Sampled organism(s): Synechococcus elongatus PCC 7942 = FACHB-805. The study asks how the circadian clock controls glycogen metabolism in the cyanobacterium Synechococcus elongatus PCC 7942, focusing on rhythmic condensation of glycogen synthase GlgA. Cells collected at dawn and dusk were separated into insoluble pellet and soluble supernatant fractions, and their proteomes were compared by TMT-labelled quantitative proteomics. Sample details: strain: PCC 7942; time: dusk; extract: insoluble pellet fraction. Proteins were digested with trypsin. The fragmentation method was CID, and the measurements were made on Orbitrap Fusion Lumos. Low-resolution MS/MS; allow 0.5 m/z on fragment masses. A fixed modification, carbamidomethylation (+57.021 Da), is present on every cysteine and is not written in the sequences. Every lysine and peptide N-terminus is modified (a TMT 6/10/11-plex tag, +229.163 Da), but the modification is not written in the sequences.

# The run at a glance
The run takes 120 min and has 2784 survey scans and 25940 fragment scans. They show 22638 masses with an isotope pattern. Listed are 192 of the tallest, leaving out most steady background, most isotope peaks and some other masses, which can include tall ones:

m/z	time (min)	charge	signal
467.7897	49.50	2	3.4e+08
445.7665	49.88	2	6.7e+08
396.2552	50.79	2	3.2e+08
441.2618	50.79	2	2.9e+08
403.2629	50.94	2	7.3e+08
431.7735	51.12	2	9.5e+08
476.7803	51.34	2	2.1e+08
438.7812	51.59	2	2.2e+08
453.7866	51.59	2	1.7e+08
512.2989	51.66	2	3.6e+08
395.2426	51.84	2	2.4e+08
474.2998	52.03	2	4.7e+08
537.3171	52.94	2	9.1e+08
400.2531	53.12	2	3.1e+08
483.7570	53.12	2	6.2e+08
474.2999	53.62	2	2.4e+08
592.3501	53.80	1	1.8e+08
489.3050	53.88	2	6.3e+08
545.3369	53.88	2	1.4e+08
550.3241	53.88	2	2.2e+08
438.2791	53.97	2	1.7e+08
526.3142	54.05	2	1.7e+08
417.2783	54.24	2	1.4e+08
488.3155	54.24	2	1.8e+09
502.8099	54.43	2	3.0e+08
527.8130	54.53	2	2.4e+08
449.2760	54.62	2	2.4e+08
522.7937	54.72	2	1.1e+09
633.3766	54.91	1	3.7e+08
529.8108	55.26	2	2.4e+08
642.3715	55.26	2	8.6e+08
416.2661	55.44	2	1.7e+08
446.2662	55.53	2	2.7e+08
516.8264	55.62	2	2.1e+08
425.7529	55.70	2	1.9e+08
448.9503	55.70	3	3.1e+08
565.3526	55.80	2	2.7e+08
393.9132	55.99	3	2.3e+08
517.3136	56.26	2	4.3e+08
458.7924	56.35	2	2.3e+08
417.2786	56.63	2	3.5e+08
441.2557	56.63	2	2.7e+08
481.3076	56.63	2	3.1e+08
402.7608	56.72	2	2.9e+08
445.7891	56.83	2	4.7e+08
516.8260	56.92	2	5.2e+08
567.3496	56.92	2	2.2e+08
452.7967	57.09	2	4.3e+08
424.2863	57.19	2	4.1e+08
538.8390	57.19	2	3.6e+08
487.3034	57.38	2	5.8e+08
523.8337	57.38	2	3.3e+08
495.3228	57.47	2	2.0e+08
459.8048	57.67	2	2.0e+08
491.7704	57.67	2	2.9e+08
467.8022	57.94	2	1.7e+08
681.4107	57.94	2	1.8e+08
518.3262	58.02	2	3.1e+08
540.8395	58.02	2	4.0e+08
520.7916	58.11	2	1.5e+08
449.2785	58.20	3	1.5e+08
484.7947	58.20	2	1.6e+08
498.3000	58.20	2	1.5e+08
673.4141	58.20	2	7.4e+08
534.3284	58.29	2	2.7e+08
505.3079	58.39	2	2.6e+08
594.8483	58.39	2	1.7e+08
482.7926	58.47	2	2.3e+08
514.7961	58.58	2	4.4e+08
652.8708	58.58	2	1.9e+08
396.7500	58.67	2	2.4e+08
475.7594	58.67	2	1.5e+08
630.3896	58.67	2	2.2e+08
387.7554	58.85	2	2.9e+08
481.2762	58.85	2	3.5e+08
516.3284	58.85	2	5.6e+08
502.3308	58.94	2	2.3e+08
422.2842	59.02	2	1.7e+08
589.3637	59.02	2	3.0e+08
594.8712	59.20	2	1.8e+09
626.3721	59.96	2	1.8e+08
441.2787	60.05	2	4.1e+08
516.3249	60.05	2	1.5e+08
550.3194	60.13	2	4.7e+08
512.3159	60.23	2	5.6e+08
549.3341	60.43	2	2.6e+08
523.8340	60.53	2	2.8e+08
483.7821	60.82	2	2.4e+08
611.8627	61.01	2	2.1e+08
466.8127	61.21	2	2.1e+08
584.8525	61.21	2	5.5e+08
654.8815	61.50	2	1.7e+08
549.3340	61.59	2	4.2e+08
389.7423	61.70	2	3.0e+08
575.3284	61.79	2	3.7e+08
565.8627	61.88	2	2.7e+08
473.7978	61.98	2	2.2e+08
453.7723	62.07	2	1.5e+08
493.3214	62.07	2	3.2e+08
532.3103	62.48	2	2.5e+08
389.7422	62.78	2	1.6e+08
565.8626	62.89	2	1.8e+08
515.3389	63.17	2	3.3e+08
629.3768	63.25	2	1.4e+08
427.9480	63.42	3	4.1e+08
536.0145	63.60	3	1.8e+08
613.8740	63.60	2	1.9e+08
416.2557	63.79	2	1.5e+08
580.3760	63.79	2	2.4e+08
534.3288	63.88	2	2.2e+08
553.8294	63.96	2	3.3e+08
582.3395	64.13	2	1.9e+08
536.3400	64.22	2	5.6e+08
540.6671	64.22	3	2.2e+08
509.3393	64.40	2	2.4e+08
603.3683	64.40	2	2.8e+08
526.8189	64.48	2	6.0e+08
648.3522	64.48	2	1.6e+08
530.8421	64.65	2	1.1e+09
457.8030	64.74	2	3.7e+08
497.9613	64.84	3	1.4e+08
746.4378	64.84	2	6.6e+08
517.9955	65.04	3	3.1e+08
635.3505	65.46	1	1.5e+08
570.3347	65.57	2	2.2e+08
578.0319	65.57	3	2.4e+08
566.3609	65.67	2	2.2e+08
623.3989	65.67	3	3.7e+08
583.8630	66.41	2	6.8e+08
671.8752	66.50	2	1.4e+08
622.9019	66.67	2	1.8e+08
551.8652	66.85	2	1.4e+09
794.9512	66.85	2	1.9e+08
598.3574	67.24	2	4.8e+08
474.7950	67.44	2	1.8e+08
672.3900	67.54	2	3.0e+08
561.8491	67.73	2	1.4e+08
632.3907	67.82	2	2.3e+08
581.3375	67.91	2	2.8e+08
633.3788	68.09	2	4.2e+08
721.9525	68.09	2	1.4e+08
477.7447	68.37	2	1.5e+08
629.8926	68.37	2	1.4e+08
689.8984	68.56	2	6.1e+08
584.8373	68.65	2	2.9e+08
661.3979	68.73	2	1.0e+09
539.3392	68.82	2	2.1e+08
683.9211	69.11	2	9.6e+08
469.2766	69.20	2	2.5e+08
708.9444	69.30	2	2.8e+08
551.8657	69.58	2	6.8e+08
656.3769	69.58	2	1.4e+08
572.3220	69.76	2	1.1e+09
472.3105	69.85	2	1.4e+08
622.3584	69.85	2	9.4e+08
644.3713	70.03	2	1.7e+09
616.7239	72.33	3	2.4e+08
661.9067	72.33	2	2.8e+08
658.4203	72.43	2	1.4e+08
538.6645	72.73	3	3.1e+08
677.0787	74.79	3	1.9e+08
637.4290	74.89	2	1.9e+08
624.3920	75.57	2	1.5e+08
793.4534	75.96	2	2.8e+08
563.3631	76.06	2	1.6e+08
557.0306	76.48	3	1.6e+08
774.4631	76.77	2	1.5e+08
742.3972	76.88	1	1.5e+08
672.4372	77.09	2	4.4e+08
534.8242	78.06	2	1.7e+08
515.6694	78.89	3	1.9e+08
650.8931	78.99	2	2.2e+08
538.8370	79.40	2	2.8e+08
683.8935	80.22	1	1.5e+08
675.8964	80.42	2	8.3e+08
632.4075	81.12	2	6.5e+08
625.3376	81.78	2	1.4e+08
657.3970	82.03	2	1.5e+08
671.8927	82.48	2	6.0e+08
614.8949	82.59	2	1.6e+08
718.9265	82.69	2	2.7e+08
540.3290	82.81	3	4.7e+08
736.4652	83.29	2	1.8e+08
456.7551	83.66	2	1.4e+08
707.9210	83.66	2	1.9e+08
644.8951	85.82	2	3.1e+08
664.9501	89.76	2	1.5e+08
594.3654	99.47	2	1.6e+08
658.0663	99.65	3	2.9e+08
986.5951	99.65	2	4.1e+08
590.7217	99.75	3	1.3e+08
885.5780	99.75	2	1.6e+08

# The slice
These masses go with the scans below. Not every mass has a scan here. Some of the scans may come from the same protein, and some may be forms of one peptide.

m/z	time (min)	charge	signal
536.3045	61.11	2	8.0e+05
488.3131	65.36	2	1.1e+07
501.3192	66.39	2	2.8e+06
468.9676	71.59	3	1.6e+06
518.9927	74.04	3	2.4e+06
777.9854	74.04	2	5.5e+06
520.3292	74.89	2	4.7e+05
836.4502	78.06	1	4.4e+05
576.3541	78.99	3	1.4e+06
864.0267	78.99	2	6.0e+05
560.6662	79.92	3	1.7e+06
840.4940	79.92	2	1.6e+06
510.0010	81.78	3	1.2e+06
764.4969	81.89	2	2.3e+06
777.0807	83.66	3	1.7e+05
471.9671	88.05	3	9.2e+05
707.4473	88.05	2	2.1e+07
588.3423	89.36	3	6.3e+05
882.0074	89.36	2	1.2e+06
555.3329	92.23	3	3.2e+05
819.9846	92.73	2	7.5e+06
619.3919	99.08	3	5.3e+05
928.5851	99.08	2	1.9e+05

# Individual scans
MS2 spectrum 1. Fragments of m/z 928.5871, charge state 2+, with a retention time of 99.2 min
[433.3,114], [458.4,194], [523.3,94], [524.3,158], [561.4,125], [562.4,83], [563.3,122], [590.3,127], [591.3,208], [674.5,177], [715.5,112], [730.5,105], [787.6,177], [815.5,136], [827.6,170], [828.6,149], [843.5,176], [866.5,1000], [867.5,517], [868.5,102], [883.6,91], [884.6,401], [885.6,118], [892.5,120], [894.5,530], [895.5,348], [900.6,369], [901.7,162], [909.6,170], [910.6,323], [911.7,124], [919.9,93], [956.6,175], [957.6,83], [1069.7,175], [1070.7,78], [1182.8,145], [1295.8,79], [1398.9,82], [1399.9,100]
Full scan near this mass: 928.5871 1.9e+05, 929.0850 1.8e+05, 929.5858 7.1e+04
Candidate: IDASNLILLLQGK, 99%
Source protein: ANL02 (Synpcc7942_B2656, Q8KUX3)
Peak assignments:
mz,ion
433.3,y2
458.4,b2
561.4,y3
674.5,y4
730.5,b5
787.6,y5
815.5,a6
843.5,b6
883.6,y6-17
900.6,y6
901.7,y6 13C
919.9,precursor-18^2
956.6,b7
957.6,b7 13C
1069.7,b8
1070.7,b8 13C
1182.8,b9
1295.8,b10
1398.9,y11

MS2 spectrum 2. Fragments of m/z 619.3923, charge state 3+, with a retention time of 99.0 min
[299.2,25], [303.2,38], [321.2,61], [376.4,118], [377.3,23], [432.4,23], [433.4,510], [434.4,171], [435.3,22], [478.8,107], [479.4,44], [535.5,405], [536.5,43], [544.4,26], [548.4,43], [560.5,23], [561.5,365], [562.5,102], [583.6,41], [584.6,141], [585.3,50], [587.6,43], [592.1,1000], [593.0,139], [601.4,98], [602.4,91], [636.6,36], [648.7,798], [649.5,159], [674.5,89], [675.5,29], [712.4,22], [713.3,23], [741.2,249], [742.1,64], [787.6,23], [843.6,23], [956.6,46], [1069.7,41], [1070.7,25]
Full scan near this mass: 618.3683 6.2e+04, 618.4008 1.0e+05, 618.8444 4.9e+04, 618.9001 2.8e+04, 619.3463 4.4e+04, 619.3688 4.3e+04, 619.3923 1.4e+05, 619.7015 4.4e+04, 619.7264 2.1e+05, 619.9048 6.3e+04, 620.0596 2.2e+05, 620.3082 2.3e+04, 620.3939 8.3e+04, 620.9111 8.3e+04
Same neutral mass as scan 1, at another charge and at about the same time. Recurring here: scan 1's b6, b7, b8, y2, y3, y4 and y5.
Candidate: IDASNLILLLQGK, 99%
Source protein: ANL02 (Synpcc7942_B2656, Q8KUX3)
Peak assignments:
mz,ion
376.4,y1
377.3,y1 13C
433.4,y2
434.4,y2 13C
478.8,b7^2
535.5,b8^2
544.4,y3-17
561.5,y3
562.5,y3 13C
592.1,b9^2
648.7,b10^2
674.5,y4
675.5,y4 13C
741.2,b12^2
787.6,y5
843.6,b6
956.6,b7
1069.7,b8
1070.7,b8 13C

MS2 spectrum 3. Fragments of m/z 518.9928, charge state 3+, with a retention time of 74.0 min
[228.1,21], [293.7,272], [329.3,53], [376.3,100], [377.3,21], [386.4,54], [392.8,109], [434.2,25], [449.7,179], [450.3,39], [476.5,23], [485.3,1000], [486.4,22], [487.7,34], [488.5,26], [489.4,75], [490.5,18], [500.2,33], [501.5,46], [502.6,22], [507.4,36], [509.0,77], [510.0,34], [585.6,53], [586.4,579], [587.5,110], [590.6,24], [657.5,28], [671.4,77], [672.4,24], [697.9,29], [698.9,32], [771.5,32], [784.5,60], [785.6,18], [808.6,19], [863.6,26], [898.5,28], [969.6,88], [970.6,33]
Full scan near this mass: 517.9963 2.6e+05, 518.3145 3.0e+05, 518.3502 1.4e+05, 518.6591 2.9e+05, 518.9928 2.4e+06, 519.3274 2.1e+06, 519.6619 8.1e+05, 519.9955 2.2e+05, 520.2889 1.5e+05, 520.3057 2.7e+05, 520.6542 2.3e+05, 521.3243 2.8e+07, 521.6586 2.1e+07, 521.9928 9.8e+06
Candidate: GGDVLLNAPLK, 99%
Source protein: 15-cis-phytoene desaturase (pds, P26294)
Peak assignments:
mz,ion
293.7,y3^2
329.3,y4^2
376.3,y1
377.3,y1 13C
386.4,y5^2
392.8,b6^2
449.7,b7^2
485.3,b8^2
489.4,y2
490.5,y2 13C
586.4,y3
587.5,y3 13C
590.6,b10^2
657.5,y4
671.4,b5
672.4,b5 13C
771.5,y5
784.5,b6
785.6,b6 13C
898.5,b7
969.6,b8
970.6,b8 13C

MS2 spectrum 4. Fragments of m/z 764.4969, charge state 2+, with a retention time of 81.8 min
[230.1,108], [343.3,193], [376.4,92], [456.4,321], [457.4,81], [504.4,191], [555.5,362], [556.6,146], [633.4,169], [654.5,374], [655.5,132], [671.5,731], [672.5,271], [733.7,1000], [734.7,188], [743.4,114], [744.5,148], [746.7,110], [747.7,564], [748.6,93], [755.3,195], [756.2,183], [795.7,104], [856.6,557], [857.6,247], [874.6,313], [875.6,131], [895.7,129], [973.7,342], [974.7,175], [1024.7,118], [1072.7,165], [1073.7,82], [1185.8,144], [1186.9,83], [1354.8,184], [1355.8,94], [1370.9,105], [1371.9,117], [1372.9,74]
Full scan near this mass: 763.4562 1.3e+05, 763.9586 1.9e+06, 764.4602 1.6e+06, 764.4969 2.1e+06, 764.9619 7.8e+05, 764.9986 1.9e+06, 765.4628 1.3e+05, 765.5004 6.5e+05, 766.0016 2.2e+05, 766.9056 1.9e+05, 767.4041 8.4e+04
Candidate: LLVVLQEQK, 99%
Source protein: Peptide chain release factor 2 (prfB, Q31R83)
Peak assignments:
mz,ion
343.3,b1
376.4,y1
456.4,b2
457.4,b2 13C
504.4,y2
555.5,b3
556.6,b3 13C
633.4,y3
654.5,b4
655.5,b4 13C
743.4,y4-18
744.5,y4-17
874.6,y5
875.6,y5 13C
895.7,b6
973.7,y6
974.7,y6 13C
1024.7,b7
1072.7,y7
1073.7,y7 13C
1185.8,y8
1186.9,y8 13C

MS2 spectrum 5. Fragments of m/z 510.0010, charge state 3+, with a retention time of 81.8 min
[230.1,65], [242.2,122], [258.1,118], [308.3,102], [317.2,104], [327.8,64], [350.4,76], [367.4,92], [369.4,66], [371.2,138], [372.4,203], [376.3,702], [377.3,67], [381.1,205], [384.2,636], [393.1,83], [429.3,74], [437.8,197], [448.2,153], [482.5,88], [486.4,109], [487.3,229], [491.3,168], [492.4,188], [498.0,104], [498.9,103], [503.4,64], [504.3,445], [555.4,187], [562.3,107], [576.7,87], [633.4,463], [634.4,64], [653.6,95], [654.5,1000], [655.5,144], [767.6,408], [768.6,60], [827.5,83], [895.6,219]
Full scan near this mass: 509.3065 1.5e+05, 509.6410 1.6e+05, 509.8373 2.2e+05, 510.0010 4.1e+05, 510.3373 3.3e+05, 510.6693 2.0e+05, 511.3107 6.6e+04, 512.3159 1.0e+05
The same neutral mass as scan 4, at another charge and at about the same time. Recurring here: scan 4's b3, b4, b6, y1, y2 and y3.
Candidate: LLVVLQEQK, 99%
Source protein: Peptide chain release factor 2 (prfB, Q31R83)
Peak assignments:
mz,ion
317.2,y3^2
327.8,b4^2
372.4,y4-18^2
376.3,y1
377.3,y1 13C
381.1,y4^2
384.2,b5^2
437.8,y5^2
448.2,b6^2
486.4,y2-18
487.3,y6^2 or y2-17
504.3,y2
555.4,b3
576.7,b8^2
633.4,y3
634.4,y3 13C
654.5,b4
655.5,b4 13C
767.6,b5
768.6,b5 13C
895.6,b6

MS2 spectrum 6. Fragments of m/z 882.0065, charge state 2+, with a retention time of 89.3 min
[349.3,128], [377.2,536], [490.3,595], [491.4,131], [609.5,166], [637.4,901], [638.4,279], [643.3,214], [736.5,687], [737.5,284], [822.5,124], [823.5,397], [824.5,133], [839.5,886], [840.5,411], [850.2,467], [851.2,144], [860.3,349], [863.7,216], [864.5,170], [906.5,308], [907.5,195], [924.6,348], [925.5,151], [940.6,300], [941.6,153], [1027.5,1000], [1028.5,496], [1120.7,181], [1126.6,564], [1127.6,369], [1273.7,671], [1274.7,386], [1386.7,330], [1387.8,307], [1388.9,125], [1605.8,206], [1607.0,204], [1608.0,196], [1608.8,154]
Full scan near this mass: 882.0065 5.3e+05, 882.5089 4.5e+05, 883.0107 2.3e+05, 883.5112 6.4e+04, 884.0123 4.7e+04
Candidate: FLFVSTPVGPLGSGR, 99%
Source protein: UDP-glucose:tetrahydrobiopterin glucosyltransferase (Synpcc7942_1918, Q31LX1)
Peak assignments:
mz,ion
349.3,a1
377.2,b1
490.3,b2
491.4,b2 13C
609.5,a3
637.4,b3
638.4,b3 13C
643.3,y7
736.5,b4
737.5,b4 13C
822.5,y9-17
823.5,b5
824.5,b5 13C
839.5,y9
840.5,y9 13C
906.5,b6-18
907.5,b6-18 13C
924.6,b6
925.5,b6 13C
940.6,y10
941.6,y10 13C
1027.5,y11
1028.5,y11 13C
1120.7,b8
1126.6,y12
1127.6,y12 13C
1273.7,y13
1386.7,y14

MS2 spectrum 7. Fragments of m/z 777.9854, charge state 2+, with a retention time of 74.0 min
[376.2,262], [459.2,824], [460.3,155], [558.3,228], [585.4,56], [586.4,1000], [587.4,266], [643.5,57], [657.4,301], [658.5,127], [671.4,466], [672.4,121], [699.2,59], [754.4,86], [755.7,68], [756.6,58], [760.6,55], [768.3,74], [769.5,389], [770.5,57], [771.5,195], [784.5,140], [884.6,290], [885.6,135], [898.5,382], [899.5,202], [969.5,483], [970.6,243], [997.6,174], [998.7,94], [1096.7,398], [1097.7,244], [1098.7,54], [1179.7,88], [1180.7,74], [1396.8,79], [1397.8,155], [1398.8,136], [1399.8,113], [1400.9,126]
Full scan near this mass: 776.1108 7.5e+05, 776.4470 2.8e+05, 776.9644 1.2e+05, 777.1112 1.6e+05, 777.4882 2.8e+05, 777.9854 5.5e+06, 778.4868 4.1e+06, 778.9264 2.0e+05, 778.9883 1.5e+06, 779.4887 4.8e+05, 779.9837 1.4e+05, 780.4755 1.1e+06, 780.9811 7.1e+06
Same neutral mass as scan 3, in a different charge state and at about the same time. The peaks in common include scan 3's b5, b6, b7, b8, y1, y3, y4 and y5.
Candidate: GGDVLLNAPLK, 99%
Source protein: 15-cis-phytoene desaturase (pds, P26294)
Peak assignments:
mz,ion
376.2,y1
459.2,b3
460.3,b3 13C
558.3,b4
586.4,y3
587.4,y3 13C
643.5,a5
657.4,y4
658.5,y4 13C
671.4,b5
672.4,b5 13C
754.4,y5-17
771.5,y5
784.5,b6
884.6,y6
885.6,y6 13C
898.5,b7
899.5,b7 13C
969.5,b8
970.6,b8 13C
997.6,y7
998.7,y7 13C
1096.7,y8
1097.7,y8 13C
1179.7,b10
1180.7,b10 13C

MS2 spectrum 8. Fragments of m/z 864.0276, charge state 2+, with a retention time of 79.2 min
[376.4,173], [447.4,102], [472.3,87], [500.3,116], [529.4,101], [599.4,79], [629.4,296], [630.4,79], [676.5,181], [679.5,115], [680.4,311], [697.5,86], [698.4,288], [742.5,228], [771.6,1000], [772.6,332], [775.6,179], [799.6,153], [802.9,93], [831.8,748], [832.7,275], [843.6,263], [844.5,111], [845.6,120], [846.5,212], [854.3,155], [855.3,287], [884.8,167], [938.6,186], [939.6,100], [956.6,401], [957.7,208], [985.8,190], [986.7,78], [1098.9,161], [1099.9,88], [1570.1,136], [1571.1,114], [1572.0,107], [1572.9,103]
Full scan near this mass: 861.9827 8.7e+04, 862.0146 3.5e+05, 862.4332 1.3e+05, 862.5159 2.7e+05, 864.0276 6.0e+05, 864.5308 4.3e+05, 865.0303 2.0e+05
Candidate: GGGVELTLPNLAK, 99%
Source protein: UDP-glucose:tetrahydrobiopterin glucosyltransferase (Synpcc7942_1918, Q31LX1)
Peak assignments:
mz,ion
376.4,y1
447.4,y2
472.3,a4
500.3,b4
629.4,b5
630.4,b5 13C
742.5,b6
771.6,y5
772.6,y5 13C
843.6,b7
844.5,b7 13C
855.3,precursor-18^2
884.8,y6
938.6,b8-18
939.6,b8-18 13C
956.6,b8
957.7,b8 13C
985.8,y7
986.7,y7 13C
1098.9,y8
1099.9,y8 13C

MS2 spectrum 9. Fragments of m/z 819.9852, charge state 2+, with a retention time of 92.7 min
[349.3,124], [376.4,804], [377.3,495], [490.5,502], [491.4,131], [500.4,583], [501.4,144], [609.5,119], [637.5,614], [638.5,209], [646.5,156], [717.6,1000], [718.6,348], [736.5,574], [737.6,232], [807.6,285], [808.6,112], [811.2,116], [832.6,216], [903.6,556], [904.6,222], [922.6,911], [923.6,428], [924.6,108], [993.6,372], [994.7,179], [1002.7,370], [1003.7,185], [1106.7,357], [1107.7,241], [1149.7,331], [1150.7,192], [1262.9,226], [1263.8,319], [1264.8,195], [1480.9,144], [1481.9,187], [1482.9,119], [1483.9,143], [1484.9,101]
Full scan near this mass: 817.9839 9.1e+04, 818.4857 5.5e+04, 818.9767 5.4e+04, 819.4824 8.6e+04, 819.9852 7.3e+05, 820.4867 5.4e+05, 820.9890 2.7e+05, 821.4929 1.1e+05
Candidate: unknown

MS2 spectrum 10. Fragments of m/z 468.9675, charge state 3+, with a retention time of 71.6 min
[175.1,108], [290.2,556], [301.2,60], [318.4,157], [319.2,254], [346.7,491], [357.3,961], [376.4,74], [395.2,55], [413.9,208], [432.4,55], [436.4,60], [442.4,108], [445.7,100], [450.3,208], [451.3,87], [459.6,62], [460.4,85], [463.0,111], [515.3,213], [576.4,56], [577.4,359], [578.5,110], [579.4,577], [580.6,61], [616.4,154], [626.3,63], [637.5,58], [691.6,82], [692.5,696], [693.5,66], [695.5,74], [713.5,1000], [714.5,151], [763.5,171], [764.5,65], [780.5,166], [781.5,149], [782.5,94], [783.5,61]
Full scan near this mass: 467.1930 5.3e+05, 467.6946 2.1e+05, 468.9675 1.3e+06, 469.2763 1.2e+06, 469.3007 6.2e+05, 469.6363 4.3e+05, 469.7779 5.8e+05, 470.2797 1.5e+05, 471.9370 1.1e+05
Candidate: IVHLPTGLAVR, 99%
Source protein: Peptide chain release factor 2 (prfB, Q31R83)
Peak assignments:
mz,ion
175.1,y1
290.2,b3^2
346.7,b4^2
357.3,y7^2
395.2,b5^2
413.9,y8^2
442.4,b2
445.7,b6^2
463.0,precursor-18^3
515.3,y5
579.4,b3
580.6,b3 13C
616.4,y6
692.5,b4
693.5,b4 13C
695.5,y7-18
713.5,y7
714.5,y7 13C

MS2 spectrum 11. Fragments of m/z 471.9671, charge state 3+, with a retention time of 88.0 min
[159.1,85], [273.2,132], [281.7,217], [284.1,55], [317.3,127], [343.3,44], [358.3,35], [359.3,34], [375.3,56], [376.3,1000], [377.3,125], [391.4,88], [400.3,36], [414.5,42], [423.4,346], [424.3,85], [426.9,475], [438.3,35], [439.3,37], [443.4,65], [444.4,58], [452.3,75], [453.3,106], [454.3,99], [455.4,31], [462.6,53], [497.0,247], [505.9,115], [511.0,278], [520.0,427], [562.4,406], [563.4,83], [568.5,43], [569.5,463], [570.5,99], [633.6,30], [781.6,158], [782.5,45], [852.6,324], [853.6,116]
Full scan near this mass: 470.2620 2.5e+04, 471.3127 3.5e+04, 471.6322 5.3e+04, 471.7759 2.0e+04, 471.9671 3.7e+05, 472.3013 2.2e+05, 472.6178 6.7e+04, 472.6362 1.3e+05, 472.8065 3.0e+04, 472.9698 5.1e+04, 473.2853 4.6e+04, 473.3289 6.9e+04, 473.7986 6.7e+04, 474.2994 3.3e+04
Candidate: LLLPDAWK, 99%
Source protein: 15-cis-phytoene desaturase (pds, P26294)
Peak assignments:
mz,ion
159.1,W immonium
281.7,y2^2
317.3,y3^2
343.3,b1
358.3,y1-18
376.3,y1
377.3,y1 13C
391.4,b5^2
414.5,y5-18^2
423.4,y5^2
426.9,b6^2
438.3,b2-18
511.0,b7-18^2
520.0,b7^2
562.4,y2
563.4,y2 13C
569.5,b3
570.5,b3 13C
633.6,y3
781.6,b5
782.5,b5 13C
852.6,b6
853.6,b6 13C

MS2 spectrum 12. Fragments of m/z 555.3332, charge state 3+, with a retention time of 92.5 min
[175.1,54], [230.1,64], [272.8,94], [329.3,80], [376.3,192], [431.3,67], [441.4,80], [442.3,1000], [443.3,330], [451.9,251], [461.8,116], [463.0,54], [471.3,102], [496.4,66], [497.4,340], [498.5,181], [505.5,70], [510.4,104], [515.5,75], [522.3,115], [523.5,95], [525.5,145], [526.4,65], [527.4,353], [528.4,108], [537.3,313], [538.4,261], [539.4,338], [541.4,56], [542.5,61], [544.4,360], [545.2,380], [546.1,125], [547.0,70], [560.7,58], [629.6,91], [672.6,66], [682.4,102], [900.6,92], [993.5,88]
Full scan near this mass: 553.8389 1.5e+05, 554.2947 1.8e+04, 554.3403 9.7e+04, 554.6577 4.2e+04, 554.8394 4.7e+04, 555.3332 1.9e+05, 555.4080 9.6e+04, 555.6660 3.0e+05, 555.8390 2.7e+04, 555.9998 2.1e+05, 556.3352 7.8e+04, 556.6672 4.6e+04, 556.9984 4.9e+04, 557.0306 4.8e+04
Candidate: SMLELVFAPAK, 90%
Source protein: 15-cis-phytoene desaturase (pds, P26294)
Peak assignments:
mz,ion
272.8,y3^2
376.3,y1
431.3,y6^2
451.9,b6^2
525.5,b7^2
527.4,y3-17
528.4,y3-17 13C
544.4,y3

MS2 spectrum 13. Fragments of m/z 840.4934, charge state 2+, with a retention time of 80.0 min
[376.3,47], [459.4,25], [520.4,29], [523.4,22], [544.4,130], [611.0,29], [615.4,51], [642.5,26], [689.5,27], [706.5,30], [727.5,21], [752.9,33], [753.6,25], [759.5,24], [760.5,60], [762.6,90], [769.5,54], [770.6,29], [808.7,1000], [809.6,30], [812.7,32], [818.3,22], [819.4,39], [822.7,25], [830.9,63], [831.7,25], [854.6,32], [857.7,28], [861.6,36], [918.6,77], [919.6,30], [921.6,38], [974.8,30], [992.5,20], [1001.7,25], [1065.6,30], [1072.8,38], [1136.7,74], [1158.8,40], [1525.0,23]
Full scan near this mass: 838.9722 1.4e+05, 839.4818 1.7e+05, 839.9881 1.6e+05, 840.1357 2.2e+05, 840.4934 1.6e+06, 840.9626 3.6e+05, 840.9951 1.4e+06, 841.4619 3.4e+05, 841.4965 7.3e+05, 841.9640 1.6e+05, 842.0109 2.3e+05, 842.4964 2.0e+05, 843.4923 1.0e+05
Candidate: SM[+15.9949]LELVFAPAK, 99%
Source protein: 15-cis-phytoene desaturase (pds, P26294)
Peak assignments:
mz,ion
376.3,y1
544.4,y3
615.4,y4
706.5,b4
762.6,y5
819.4,b5
861.6,y6
918.6,b6
919.6,b6 13C
974.8,y7
1065.6,b7
1136.7,b8

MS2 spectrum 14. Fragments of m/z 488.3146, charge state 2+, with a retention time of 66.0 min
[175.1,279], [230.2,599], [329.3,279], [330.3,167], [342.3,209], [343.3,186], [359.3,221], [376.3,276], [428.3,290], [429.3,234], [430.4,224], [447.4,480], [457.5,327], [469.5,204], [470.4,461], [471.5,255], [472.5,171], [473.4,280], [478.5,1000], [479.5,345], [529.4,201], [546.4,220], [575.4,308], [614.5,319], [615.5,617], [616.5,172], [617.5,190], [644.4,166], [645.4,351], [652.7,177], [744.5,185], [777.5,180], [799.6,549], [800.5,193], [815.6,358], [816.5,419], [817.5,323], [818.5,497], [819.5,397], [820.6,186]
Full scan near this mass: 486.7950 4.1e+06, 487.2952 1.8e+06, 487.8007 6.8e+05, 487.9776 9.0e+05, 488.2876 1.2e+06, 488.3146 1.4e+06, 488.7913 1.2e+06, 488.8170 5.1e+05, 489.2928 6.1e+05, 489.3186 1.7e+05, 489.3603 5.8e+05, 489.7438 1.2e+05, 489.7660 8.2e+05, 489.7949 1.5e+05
Candidate: no reliable match

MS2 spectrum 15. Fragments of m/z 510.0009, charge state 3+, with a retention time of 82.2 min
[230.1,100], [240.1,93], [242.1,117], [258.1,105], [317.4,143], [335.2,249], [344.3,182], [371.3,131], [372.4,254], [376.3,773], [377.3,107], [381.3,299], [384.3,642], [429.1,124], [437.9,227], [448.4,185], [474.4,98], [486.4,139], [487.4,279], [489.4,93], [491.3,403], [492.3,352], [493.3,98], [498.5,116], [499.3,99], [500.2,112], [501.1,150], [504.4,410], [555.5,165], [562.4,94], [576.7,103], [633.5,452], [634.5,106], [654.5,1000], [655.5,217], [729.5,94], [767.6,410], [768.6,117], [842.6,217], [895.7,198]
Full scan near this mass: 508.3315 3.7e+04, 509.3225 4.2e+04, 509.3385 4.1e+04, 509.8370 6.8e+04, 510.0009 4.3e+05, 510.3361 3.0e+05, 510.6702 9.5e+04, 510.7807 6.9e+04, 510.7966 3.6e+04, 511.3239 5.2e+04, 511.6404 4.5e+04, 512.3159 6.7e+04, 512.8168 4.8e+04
Same precursor as scan 5 and at about the same time. Shared peaks include that scan's b6, b6^2, y1, y2, y3, y3^2, y4^2 and y5^2.
Candidate: LLVVLQEQK, 99%
Source protein: Peptide chain release factor 2 (prfB, Q31R83)
Peak assignments:
mz,ion
317.4,y3^2
372.4,y4-18^2
376.3,y1
377.3,y1 13C
381.3,y4^2
384.3,b5^2
437.9,y5^2
448.4,b6^2
487.4,y6^2 or y2-17
504.4,y2
555.5,b3
633.5,y3
634.5,y3 13C
654.5,b4
655.5,b4 13C
767.6,b5
768.6,b5 13C
895.7,b6

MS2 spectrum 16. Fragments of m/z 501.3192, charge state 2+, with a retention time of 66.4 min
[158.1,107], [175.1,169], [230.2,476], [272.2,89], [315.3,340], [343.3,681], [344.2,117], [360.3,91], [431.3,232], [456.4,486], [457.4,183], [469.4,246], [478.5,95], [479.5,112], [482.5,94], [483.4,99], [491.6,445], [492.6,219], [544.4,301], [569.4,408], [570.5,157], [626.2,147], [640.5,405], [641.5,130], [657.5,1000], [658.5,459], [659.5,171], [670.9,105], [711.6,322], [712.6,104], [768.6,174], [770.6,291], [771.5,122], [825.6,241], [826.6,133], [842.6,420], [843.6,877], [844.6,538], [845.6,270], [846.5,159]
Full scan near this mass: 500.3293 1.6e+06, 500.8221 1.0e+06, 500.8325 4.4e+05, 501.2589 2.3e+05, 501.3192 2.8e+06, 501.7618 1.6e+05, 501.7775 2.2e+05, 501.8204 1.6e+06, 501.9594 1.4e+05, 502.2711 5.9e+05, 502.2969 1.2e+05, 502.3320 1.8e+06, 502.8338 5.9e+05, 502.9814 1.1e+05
Candidate: LINSLGR, 90%
Source protein: ABC transport system substrate-binding protein (Synpcc7942_0351, Q31RD6)
Peak assignments:
mz,ion
158.1,y1-17
175.1,y1
315.3,a1
343.3,b1
456.4,b2
457.4,b2 13C
657.5,b4
658.5,b4 13C
659.5,y6
770.6,b5
771.5,b5 13C

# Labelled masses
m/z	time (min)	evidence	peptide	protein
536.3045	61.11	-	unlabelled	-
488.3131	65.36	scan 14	unlabelled	-
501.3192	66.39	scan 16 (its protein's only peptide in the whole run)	LINSLGR	ABC transport system substrate-binding protein (Q31RD6) (rests on one peptide)
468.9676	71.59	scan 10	IVHLPTGLAVR	prfB
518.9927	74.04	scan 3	GGDVLLNAPLK	pds
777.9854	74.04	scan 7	GGDVLLNAPLK	pds
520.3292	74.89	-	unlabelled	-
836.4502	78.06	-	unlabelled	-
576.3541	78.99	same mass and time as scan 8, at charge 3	GGGVELTLPNLAK	UDP-glucose:tetrahydrobiopterin glucosyltransferase (Q31LX1)
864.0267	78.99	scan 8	GGGVELTLPNLAK	UDP-glucose:tetrahydrobiopterin glucosyltransferase (Q31LX1)
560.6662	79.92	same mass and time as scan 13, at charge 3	SM[+15.9949]LELVFAPAK	pds
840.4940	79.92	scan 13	SM[+15.9949]LELVFAPAK	pds
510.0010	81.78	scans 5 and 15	LLVVLQEQK	prfB
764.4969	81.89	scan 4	LLVVLQEQK	prfB
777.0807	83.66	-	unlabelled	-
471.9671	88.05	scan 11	LLLPDAWK	pds
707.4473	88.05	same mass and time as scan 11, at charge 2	LLLPDAWK	pds
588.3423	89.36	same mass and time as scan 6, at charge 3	FLFVSTPVGPLGSGR	UDP-glucose:tetrahydrobiopterin glucosyltransferase (Q31LX1)
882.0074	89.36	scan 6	FLFVSTPVGPLGSGR	UDP-glucose:tetrahydrobiopterin glucosyltransferase (Q31LX1)
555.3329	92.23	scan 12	SMLELVFAPAK	pds
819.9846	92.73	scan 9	unlabelled	-
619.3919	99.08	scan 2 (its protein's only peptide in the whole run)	IDASNLILLLQGK	ANL02 (Q8KUX3) (rests on one peptide)
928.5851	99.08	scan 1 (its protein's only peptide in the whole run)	IDASNLILLLQGK	ANL02 (Q8KUX3) (rests on one peptide)

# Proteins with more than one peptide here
- Scans 3, 7, 11, 12 and 13: 3 peptides of 15-cis-phytoene desaturase (pds, P26294). These scans cover residues 228-238, 280-287 and 347-357 of its 474 residues.
- Scans 4, 5, 10 and 15: 2 peptides of Peptide chain release factor 2 (prfB, Q31R83). These scans cover residues 193-203 and 225-233 of its 304 residues.
- Scans 6 and 8: 2 peptides of UDP-glucose:tetrahydrobiopterin glucosyltransferase (Synpcc7942_1918, Q31LX1). These scans cover residues 6-33 of its 359 residues.